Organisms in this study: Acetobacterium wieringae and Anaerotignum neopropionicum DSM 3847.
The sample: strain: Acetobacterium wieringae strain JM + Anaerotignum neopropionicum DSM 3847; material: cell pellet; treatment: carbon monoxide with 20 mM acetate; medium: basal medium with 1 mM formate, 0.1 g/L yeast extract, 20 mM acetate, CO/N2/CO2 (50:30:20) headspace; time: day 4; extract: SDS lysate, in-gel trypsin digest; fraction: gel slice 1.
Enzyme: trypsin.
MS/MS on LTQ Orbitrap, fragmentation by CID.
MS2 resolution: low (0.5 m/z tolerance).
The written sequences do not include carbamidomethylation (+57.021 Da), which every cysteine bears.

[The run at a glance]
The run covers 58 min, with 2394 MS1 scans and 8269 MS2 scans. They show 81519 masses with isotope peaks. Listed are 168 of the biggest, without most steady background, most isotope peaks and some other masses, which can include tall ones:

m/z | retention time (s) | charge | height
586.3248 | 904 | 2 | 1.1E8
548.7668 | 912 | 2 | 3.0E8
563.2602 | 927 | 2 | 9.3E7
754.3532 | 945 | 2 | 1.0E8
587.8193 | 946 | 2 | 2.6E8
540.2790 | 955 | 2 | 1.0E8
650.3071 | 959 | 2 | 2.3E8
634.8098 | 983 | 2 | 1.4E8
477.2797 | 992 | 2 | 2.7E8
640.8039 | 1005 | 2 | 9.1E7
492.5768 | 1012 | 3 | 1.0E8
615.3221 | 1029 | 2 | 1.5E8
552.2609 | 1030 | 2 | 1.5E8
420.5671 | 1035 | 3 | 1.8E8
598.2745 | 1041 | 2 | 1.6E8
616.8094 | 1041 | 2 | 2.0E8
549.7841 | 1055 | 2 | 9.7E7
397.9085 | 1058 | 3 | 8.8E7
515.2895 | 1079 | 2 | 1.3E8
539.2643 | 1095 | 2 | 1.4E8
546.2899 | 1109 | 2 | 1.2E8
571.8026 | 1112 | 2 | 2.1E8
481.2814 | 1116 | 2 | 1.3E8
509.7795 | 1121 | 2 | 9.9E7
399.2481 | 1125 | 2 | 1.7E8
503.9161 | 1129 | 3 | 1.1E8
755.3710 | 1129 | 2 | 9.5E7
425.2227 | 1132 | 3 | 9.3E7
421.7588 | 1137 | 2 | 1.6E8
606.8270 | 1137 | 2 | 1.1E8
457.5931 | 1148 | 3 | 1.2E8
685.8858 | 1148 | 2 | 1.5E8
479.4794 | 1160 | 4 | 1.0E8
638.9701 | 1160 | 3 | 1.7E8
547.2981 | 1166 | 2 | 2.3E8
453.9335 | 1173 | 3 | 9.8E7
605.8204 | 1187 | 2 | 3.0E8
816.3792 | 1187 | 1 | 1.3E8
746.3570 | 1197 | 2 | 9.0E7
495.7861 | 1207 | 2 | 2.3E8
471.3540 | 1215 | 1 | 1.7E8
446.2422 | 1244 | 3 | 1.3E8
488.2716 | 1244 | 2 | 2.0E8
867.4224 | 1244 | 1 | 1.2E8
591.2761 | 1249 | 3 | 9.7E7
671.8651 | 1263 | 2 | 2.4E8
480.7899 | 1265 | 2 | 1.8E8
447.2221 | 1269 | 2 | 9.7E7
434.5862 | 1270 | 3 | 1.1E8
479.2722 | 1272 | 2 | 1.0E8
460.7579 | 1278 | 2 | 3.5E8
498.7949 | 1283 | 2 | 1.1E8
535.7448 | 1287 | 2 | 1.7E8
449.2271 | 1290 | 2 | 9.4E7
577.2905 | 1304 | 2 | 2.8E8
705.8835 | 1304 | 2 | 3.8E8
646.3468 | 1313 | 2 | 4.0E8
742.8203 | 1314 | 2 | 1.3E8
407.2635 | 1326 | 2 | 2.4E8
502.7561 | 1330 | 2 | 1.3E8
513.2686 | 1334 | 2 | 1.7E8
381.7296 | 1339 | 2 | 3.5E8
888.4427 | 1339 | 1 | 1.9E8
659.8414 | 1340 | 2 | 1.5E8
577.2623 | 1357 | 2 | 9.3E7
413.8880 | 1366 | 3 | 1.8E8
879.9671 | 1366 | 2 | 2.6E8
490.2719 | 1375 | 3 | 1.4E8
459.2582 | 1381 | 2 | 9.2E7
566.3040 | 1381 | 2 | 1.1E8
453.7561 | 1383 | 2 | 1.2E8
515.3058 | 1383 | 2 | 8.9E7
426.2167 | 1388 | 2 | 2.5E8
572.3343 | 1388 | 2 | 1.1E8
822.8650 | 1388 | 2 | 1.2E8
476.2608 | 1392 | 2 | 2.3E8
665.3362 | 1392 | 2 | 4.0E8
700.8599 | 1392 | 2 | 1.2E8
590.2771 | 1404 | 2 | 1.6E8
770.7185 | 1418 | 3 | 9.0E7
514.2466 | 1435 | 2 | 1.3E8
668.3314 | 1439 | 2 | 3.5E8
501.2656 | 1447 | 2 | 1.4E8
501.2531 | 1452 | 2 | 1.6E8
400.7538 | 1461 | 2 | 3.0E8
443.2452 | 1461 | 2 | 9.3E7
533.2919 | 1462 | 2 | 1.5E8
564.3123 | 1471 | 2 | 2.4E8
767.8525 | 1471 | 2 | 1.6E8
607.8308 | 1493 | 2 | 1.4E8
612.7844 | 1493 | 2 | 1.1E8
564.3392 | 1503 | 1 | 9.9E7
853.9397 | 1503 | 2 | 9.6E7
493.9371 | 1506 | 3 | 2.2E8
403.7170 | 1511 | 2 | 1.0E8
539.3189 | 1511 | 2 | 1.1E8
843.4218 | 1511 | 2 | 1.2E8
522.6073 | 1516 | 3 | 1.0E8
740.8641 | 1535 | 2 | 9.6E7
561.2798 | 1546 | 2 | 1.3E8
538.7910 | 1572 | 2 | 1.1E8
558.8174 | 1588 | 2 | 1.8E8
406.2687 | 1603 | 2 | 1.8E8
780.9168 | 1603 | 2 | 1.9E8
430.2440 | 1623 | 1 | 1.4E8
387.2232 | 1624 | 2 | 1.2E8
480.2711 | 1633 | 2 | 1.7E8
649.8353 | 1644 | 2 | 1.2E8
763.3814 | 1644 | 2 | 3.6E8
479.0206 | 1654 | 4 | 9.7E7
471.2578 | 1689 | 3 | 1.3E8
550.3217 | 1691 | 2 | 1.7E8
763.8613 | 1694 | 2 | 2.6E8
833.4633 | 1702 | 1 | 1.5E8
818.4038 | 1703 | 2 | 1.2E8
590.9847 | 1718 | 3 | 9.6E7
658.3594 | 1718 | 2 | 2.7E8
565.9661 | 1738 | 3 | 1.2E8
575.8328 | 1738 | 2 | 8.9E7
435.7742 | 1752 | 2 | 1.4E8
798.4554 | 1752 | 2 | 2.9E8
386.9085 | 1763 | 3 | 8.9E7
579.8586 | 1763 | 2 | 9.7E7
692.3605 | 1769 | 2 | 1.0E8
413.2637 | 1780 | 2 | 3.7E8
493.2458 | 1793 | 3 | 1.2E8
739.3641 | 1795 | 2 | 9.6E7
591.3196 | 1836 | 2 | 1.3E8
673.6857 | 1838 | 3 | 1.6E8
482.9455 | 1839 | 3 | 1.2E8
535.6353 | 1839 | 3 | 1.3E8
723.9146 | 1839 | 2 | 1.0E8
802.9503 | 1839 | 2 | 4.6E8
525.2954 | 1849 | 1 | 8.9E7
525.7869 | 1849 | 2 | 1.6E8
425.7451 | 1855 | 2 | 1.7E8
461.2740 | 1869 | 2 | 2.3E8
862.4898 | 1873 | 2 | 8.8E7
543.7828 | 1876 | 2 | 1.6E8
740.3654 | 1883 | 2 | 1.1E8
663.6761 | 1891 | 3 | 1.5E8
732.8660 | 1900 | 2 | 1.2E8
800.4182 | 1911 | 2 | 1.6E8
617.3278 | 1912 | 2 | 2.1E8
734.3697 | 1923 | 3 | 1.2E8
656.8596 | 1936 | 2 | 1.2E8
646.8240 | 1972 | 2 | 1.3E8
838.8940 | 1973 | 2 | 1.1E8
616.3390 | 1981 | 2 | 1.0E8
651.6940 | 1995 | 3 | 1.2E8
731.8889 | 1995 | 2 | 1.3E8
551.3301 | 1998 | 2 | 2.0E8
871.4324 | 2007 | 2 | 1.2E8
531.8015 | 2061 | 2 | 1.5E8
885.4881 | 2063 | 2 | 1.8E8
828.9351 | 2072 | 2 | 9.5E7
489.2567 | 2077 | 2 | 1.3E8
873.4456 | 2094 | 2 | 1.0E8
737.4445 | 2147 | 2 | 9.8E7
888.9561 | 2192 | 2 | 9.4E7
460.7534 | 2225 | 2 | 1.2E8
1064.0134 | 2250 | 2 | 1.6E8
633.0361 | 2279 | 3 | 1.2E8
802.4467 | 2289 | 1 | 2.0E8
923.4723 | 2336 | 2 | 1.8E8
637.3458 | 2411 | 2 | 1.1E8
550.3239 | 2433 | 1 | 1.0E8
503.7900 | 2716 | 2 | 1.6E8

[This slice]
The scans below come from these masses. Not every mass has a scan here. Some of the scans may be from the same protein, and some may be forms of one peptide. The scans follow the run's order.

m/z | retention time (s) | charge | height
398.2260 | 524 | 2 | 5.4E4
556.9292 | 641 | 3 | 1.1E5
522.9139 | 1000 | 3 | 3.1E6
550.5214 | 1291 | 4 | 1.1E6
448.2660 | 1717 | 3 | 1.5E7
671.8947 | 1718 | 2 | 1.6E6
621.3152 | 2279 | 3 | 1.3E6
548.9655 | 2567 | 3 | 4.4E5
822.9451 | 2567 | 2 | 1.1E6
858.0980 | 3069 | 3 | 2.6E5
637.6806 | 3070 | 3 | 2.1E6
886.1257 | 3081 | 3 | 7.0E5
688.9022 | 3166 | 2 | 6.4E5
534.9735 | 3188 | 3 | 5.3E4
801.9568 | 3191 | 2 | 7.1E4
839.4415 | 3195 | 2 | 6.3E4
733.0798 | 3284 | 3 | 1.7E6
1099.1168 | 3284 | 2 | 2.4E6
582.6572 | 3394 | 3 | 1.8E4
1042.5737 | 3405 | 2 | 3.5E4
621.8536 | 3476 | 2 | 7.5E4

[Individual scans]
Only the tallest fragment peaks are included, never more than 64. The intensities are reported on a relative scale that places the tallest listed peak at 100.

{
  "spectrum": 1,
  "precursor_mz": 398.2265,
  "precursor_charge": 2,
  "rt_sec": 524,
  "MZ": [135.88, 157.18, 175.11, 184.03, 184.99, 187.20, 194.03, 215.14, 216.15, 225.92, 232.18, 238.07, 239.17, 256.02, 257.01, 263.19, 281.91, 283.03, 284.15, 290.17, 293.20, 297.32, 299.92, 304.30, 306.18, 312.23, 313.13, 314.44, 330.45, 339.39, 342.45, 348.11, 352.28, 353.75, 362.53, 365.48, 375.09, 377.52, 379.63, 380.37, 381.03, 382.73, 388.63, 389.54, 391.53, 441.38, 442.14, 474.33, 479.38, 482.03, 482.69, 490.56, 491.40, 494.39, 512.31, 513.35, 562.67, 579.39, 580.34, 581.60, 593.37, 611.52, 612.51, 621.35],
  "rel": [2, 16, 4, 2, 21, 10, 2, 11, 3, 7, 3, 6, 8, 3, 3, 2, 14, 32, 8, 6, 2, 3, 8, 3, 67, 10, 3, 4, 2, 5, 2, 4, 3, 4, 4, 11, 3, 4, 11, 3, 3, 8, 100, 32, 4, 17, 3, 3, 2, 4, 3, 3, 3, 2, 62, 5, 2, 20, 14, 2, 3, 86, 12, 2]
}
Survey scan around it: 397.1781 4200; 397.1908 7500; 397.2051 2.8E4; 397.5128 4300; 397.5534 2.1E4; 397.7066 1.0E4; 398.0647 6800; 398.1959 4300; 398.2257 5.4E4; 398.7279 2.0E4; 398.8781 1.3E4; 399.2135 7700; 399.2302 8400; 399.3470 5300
Suggested sequence: AIVAEHR
Posterior probability: 99%
Lower-ranked matches: none
Source protein: NAD(P)H-dependent oxidoreductase subunit E (hndA_2, A0A1F2PKN6)
Peak identities:
611.52 y5
306.18 y5++
512.31 y4
184.99 b2
441.38 y3
157.18 a2 or y1-H2O
612.51 y5 isotope
312.23 y2
513.35 y4 isotope
175.11 y1
621.35 b6

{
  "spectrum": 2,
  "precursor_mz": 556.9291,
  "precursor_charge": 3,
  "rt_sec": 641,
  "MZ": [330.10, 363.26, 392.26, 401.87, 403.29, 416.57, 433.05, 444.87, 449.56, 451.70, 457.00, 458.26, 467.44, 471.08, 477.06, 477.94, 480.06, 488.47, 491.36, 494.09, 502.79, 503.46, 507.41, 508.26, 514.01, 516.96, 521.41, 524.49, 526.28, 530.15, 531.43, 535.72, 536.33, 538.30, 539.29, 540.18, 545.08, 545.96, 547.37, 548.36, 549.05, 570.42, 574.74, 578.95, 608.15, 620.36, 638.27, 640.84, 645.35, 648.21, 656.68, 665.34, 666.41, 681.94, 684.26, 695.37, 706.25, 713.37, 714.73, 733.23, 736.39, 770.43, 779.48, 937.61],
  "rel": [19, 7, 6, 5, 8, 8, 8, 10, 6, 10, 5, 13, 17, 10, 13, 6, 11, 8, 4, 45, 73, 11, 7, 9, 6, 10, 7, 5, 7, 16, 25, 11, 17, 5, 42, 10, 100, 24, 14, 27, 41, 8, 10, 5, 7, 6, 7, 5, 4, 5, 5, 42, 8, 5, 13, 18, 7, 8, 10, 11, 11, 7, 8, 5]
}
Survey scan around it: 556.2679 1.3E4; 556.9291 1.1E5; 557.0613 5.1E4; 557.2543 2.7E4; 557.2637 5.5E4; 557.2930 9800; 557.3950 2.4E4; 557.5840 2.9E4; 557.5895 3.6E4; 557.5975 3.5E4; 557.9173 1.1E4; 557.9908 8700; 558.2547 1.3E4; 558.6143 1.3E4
Suggested sequence: AHHGDIGGSTAGSYNPK
Posterior probability: 99%
Lower-ranked matches: none
Source protein: Hydantoinase B/oxoprolinase family protein (FXB42_12360, A0A5D0WLE1)
Peak identities:
502.79 b11++
665.34 y6
531.43 b12++
467.44 b10++
458.26 b10-H2O++
736.39 y7
574.74 b13++
416.57 b9++
713.37 b15++
666.41 y6 isotope
403.29 b4
521.41 y4
491.36 y10++

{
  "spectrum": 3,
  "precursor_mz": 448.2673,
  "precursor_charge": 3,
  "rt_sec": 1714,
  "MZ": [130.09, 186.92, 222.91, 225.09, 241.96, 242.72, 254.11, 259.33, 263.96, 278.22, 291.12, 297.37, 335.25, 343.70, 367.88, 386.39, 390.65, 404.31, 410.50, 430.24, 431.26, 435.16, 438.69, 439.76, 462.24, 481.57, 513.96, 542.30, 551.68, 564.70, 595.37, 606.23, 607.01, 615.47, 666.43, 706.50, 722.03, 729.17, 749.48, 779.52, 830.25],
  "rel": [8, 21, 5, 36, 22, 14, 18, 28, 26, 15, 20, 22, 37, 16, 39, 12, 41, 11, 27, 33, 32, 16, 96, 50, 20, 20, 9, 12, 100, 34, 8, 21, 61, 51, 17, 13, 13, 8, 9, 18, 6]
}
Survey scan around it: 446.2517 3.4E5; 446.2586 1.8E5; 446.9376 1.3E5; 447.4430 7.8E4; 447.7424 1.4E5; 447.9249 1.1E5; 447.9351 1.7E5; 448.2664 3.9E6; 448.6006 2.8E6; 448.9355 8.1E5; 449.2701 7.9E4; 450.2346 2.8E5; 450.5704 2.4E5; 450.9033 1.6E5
Suggested sequence: IQKPQAIELFR
Posterior probability: 99%
Lower-ranked matches: none
Source protein: 3-dehydroquinate synthase (aroB, A0A5D0WNC4)
Peak identities:
551.68 y9++
438.69 y7++
615.47 y10++
390.65 b7++
367.88 y9+++
779.52 b7
666.43 b6
435.16 y3
595.37 b5

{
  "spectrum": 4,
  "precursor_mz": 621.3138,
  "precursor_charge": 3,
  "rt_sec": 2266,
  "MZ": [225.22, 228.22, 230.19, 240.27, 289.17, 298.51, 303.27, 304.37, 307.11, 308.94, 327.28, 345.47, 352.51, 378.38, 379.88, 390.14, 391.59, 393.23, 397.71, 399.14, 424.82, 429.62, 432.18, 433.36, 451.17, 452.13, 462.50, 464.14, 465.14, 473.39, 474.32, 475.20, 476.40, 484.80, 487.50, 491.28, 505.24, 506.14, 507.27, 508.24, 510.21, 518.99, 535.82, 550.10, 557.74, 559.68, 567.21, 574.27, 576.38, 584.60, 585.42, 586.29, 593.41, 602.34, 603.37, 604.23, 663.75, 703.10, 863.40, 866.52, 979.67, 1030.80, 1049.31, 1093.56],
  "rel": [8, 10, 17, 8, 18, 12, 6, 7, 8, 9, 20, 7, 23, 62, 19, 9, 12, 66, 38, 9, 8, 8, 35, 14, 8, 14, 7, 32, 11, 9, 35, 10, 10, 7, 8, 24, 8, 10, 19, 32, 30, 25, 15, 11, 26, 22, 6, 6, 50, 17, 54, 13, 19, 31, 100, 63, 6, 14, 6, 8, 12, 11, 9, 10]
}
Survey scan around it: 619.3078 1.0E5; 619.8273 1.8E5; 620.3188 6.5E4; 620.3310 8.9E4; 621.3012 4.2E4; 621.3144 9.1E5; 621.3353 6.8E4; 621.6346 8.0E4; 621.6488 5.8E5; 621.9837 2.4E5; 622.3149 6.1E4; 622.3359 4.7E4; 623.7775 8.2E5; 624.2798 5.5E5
Suggested sequence: unknown

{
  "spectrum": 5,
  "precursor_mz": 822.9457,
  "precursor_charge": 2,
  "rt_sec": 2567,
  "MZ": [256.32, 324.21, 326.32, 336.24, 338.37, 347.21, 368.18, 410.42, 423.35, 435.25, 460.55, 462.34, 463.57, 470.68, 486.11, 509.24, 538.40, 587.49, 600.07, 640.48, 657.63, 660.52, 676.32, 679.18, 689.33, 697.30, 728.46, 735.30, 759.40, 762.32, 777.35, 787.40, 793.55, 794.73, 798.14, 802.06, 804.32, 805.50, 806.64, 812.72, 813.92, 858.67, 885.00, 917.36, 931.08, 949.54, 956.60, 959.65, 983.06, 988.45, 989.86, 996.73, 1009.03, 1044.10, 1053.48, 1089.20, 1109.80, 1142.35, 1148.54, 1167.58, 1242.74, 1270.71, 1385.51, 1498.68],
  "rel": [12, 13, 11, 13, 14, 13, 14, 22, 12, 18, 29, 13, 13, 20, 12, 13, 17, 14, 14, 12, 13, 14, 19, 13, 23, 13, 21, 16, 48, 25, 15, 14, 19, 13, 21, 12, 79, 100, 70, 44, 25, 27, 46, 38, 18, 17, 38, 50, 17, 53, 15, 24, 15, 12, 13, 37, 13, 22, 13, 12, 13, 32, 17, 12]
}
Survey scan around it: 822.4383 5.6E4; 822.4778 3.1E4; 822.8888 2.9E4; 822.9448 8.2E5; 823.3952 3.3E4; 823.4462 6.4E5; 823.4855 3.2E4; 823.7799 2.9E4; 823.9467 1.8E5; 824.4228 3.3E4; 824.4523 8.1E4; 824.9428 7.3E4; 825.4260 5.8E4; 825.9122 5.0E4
Suggested sequence: ATAALQTAIDNLSDLK
Posterior probability: 99%
Lower-ranked matches: none
Source protein: Methyl-accepting chemotaxis protein (LNN31_07315, A0ABY6HKW0)
Peak identities:
804.32 y7
988.45 y9
956.60 b10
917.36 y8
1089.20 y10
1270.71 b13
689.33 y6
728.46 b8
538.40 b6-H2O
1385.51 b14
787.40 y15++ or y7-NH3
1053.48 b11-NH3
462.34 y4
1498.68 b15

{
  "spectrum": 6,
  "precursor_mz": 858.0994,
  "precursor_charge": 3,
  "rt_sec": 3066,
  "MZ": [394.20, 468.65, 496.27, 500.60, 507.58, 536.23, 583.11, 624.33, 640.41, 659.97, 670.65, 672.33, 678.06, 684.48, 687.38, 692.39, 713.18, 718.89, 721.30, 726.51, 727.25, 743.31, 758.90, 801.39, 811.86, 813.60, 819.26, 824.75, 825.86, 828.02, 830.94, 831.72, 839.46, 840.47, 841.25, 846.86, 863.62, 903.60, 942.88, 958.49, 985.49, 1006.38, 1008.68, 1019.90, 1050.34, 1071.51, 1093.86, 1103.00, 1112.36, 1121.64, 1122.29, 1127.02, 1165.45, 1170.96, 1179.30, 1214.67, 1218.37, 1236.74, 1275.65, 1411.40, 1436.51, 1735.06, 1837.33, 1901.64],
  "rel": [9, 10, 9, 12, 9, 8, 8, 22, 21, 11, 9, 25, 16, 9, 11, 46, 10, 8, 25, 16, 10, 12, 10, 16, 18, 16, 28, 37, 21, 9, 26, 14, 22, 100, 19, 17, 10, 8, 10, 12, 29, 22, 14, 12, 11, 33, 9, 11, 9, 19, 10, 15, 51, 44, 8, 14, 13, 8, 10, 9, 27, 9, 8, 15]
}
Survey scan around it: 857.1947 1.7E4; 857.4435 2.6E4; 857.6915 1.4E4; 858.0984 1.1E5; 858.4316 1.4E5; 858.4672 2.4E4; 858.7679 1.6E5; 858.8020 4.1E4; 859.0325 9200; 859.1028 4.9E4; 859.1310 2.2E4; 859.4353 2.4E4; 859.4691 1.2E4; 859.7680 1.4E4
Suggested sequence: LTSLTSDIYELAETESFNINSPK
Posterior probability: 90%
Lower-ranked matches: none
Source protein: DNA polymerase I (polA, A0ABY6HA55)
Peak identities:
1165.45 b21++
1170.96 y21-NH3++ or y21-H2O++
824.75 b15-H2O++
985.49 y17++
819.26 y7
1436.51 b13
672.33 y6
624.33 y11-H2O++
1121.64 b20++
801.39 y7-H2O
1127.02 y20-H2O++
1019.90 y18-H2O++
1112.36 b20-H2O++
1179.30 y21++
718.89 b13++

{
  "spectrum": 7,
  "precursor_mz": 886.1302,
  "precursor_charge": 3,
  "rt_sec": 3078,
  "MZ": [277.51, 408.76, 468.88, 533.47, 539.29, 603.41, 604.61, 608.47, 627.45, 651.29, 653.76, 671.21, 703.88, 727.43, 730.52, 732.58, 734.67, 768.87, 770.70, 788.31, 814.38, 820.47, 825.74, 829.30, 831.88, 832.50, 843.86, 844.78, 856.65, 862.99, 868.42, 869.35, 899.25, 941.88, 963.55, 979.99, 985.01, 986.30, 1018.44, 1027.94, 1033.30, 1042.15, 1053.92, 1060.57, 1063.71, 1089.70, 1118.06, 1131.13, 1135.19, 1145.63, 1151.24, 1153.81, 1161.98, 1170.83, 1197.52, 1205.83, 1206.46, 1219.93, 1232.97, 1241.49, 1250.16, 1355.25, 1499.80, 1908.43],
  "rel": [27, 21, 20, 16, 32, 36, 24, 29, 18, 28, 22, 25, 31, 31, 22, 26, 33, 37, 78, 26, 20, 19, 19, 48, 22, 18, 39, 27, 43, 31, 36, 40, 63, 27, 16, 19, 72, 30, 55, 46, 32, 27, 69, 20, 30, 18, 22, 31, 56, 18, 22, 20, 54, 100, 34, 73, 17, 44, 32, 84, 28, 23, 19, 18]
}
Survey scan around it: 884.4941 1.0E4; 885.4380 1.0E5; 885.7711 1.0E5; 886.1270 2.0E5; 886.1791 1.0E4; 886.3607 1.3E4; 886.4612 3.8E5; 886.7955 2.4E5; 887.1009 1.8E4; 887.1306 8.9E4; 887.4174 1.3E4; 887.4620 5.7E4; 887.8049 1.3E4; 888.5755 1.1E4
Suggested sequence: EILAFTVTEIIHGTEAAQEAQSAAR
Posterior probability: 85%
Lower-ranked matches: none
Source protein: Tyrosine--tRNA ligase (tyrS, A0A1F2PKD1)
Peak identities:
1170.83 b22++
1241.49 b24++
770.70 y15++
899.25 b17++
1027.94 b19++
603.41 y6
703.88 b13-H2O++
941.88 y18++
1042.15 y20++
732.58 y7
1118.06 b21-H2O++
1151.24 y22++
1089.70 a10
1206.46 b23++

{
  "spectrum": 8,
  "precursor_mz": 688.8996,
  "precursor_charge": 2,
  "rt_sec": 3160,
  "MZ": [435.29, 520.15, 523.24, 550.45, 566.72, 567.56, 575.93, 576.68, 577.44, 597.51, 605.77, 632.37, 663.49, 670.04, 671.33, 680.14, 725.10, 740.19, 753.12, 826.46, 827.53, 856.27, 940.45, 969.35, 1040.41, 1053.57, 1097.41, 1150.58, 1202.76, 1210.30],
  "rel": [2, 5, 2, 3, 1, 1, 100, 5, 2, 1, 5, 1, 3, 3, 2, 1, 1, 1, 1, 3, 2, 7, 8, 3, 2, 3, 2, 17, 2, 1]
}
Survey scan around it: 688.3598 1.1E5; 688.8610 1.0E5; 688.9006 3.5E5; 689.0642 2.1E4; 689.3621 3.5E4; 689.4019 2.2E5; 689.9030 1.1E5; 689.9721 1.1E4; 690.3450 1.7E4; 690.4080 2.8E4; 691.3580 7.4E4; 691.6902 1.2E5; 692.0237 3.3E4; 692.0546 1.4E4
Suggested sequence: LLPLNYIDFLR
Posterior probability: 99%
Lower-ranked matches: none
Source protein: Tyrosine--tRNA ligase (tyrS, A0A1F2PKD1)
Peak identities:
575.93 y9++
1150.58 y9
940.45 y7
826.46 y6
663.49 y5
550.45 y4
1053.57 y8
435.29 y3

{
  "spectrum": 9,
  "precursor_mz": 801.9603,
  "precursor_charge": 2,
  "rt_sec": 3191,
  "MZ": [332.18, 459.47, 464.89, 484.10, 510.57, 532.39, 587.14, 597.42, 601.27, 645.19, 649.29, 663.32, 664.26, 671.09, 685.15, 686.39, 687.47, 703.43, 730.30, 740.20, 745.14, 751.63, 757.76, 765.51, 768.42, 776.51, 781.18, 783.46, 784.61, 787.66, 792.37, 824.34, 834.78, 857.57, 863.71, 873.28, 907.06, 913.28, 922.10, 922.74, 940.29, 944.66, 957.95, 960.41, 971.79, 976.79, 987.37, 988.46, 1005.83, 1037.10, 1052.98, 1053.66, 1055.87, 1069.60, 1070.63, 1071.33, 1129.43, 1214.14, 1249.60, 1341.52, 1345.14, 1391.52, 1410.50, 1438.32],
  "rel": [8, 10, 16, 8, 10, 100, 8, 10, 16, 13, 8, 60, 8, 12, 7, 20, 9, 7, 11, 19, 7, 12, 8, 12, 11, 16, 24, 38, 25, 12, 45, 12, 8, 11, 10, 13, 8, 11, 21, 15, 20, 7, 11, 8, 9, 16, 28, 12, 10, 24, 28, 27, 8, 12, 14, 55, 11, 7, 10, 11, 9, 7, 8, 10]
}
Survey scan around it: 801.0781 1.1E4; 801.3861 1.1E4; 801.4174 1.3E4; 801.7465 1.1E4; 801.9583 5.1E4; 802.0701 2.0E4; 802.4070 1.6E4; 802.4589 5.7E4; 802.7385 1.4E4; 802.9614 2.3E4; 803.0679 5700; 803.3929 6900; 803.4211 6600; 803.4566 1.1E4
Suggested sequence: VAGAVASALSIMPIFR
Posterior probability: 90%
Lower-ranked matches: none
Source protein: DegV domain-containing protein (ACWI_27710, A0A1F2PEE6)
Peak identities:
532.39 y4
663.32 y5
1071.33 b12
1053.66 b12-H2O
740.20 b9
776.51 y6
664.26 y5 isotope

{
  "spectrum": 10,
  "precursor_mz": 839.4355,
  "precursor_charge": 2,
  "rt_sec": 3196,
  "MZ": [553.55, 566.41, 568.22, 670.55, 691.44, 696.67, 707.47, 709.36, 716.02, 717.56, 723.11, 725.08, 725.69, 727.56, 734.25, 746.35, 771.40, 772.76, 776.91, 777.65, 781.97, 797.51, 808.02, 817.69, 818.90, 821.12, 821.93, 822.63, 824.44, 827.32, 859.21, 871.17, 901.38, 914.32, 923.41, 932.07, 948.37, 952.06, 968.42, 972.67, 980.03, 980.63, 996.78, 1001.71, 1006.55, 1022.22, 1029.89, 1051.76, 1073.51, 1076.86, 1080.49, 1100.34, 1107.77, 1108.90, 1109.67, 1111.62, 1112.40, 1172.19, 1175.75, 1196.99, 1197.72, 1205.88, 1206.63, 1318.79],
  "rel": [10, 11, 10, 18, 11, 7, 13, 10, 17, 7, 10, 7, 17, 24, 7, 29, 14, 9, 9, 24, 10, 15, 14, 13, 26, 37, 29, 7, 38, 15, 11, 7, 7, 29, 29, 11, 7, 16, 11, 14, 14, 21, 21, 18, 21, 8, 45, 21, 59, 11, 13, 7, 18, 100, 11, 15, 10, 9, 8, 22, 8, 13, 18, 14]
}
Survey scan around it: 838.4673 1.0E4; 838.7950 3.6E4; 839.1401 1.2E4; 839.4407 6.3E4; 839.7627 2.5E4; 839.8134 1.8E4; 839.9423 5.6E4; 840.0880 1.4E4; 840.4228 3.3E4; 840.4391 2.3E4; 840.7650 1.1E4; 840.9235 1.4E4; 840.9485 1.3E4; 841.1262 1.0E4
Suggested sequence: CLALLTFLPMDEVR
Posterior probability: 15%
Lower-ranked matches: CLALLTFIPMDEVR (confidence 15%)
Source protein: Tyrosine--tRNA ligase (tyrS, A0A1F2PKD1), if the peptide is right
Peak identities (top candidate):
1029.89 b9
746.35 y6
1006.55 y8
1107.77 y9
553.55 b5-H2O

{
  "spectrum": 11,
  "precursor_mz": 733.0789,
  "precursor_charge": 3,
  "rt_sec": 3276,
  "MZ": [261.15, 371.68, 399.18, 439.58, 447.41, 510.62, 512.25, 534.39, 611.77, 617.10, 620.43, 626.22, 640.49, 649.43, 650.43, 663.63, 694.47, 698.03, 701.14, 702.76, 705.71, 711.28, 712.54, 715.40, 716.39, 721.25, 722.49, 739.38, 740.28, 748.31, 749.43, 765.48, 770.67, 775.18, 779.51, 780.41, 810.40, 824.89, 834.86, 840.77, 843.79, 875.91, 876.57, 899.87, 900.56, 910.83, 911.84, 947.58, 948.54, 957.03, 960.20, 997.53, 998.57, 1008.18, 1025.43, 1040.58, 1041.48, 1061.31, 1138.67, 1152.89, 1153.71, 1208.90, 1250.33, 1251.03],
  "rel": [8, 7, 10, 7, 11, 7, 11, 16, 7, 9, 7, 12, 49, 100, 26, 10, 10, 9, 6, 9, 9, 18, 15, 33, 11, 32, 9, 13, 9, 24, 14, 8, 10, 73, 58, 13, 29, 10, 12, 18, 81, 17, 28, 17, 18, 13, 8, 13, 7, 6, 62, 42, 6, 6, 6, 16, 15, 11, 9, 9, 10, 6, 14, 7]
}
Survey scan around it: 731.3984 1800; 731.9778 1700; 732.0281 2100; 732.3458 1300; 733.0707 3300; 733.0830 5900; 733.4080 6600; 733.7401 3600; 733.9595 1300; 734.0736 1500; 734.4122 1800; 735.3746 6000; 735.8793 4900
Suggested sequence: GIDLIQVPTSLLAQVDSSVGGK
Posterior probability: 99%
Lower-ranked matches: none
Source protein: 3-dehydroquinate synthase (aroB, A0A5D0WNC4)
Peak identities:
649.43 y7
843.79 y17++
775.18 b15++
960.20 b19-H2O++
779.51 y16++
640.49 b6
997.53 b20++
876.57 y9
650.43 y7 isotope
534.39 y6
739.38 b7
947.58 y10
910.83 b18-H2O++
626.22 b12++
512.25 b5
447.41 y5
399.18 b4
770.67 y16-H2O++
617.10 b12-H2O++
261.15 y3
948.54 y10 isotope
1251.03 b12

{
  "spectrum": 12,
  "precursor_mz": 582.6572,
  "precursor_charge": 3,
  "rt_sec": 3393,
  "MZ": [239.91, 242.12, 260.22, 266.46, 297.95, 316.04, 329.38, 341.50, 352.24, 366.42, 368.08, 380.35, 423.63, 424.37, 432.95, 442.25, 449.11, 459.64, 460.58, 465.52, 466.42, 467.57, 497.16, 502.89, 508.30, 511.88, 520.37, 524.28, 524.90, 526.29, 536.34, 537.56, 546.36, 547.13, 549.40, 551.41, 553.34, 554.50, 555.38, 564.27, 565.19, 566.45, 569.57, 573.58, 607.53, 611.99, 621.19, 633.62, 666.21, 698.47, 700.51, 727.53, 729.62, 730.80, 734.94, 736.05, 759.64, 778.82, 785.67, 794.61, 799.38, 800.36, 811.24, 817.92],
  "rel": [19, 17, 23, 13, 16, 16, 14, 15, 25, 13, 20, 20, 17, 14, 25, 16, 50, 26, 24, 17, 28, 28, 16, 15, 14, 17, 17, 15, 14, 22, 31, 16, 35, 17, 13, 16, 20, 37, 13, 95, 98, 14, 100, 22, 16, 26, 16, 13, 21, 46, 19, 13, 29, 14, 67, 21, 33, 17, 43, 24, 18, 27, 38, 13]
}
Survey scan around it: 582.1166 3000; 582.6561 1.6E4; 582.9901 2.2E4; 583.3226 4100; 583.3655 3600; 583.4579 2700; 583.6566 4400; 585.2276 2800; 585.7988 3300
Suggested sequence: LNMPELLAEQFSILK
Posterior probability: 60%
Lower-ranked matches: none
Source protein: DNA polymerase I (polA, A0ABY6HA55), if the peptide is right
Peak identities:
734.94 b13-H2O++
698.47 b6
432.95 y7++ or b8-H2O++
260.22 y2
607.53 y5
524.90 y9++

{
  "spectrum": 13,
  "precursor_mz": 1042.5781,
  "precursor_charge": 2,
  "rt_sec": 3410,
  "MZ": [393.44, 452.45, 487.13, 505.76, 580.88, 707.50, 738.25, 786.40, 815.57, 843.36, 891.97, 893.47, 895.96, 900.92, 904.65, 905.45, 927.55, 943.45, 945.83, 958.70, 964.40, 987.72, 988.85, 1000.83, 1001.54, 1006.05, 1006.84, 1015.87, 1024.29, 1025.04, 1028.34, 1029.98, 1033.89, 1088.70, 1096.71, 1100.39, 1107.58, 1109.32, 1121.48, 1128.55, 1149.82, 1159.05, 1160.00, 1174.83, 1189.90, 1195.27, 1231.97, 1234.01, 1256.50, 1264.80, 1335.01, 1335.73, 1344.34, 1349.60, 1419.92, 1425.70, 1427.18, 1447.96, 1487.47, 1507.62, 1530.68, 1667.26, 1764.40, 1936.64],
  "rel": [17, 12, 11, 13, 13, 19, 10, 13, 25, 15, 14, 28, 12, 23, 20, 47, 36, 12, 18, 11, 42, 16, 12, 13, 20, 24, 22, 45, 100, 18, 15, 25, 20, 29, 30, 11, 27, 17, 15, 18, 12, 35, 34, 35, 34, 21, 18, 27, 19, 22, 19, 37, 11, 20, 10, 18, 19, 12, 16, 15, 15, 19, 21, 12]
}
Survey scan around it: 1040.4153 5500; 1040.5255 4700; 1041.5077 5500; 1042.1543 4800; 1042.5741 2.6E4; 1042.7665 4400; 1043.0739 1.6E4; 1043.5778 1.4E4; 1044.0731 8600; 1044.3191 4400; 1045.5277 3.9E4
Suggested sequence: none found

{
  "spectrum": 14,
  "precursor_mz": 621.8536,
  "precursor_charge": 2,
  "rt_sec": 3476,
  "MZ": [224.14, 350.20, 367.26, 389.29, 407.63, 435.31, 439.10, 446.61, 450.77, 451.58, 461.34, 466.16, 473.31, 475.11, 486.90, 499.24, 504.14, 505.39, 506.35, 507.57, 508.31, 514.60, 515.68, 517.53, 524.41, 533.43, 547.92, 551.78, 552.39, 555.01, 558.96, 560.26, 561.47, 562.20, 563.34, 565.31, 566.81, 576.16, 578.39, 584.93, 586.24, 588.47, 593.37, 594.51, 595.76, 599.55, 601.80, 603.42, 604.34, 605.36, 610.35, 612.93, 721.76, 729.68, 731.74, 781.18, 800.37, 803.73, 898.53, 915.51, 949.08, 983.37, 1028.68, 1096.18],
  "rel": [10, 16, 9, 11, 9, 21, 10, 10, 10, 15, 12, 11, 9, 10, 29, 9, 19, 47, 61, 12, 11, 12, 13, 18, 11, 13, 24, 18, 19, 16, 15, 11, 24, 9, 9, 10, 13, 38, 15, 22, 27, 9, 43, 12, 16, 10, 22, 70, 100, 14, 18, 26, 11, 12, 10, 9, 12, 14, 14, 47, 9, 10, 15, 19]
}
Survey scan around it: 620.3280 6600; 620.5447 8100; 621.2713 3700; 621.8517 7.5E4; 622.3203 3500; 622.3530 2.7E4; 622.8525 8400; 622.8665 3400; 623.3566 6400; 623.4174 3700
Suggested sequence: DVLDALENLLK
Posterior probability: 99%
Lower-ranked matches: none
Source protein: Patatin-like phospholipase family protein (LNN31_02720, A0ABY6HG36)
Peak identities:
915.51 y8
486.90 y4
1096.18 b10
800.37 y7
514.60 y9++
983.37 b9

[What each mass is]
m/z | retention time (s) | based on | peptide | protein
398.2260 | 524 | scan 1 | AIVAEHR | NAD(P)H-dependent oxidoreductase subunit E (A0A1F2PKN6)
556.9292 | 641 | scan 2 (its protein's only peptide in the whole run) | AHHGDIGGSTAGSYNPK | Hydantoinase B/oxoprolinase family protein (A0A5D0WLE1) (rests on one peptide)
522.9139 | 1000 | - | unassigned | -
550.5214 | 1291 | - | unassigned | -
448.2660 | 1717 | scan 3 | IQKPQAIELFR | aroB
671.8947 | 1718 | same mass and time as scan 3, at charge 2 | IQKPQAIELFR | aroB
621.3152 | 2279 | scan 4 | unassigned | -
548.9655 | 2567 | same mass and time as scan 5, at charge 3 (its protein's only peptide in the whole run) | ATAALQTAIDNLSDLK | Methyl-accepting chemotaxis protein (A0ABY6HKW0) (rests on one peptide)
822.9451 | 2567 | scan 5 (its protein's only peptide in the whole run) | ATAALQTAIDNLSDLK | Methyl-accepting chemotaxis protein (A0ABY6HKW0) (rests on one peptide)
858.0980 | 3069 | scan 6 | LTSLTSDIYELAETESFNINSPK | polA
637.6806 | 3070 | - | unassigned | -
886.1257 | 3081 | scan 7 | EILAFTVTEIIHGTEAAQEAQSAAR | tyrS
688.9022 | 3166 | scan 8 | LLPLNYIDFLR | tyrS
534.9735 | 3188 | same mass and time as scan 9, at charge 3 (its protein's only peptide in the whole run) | VAGAVASALSIMPIFR | DegV domain-containing protein (A0A1F2PEE6) (rests on one peptide)
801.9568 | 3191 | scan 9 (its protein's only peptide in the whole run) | VAGAVASALSIMPIFR | DegV domain-containing protein (A0A1F2PEE6) (rests on one peptide)
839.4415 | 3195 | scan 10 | CLALLTFLPMDEVR (only a guess) | tyrS, if the peptide is right
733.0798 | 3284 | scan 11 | GIDLIQVPTSLLAQVDSSVGGK | aroB
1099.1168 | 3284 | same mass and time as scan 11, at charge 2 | GIDLIQVPTSLLAQVDSSVGGK | aroB
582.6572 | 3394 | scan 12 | LNMPELLAEQFSILK (uncertain) | polA, if the peptide is right
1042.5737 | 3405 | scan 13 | unassigned | -
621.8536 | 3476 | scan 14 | DVLDALENLLK | Patatin-like phospholipase family protein (A0ABY6HG36)

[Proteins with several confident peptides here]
- Scans 3 and 11: 2 peptides of 3-dehydroquinate synthase (aroB, A0A5D0WNC4). These scans cover residues 123-144 and 345-355 of its 355 residues.
- Scans 7 and 8: 2 peptides of Tyrosine--tRNA ligase (tyrS, A0A1F2PKD1). These scans cover residues 126-136 and 292-316 of its 408 residues. Scan 10 may belong here too.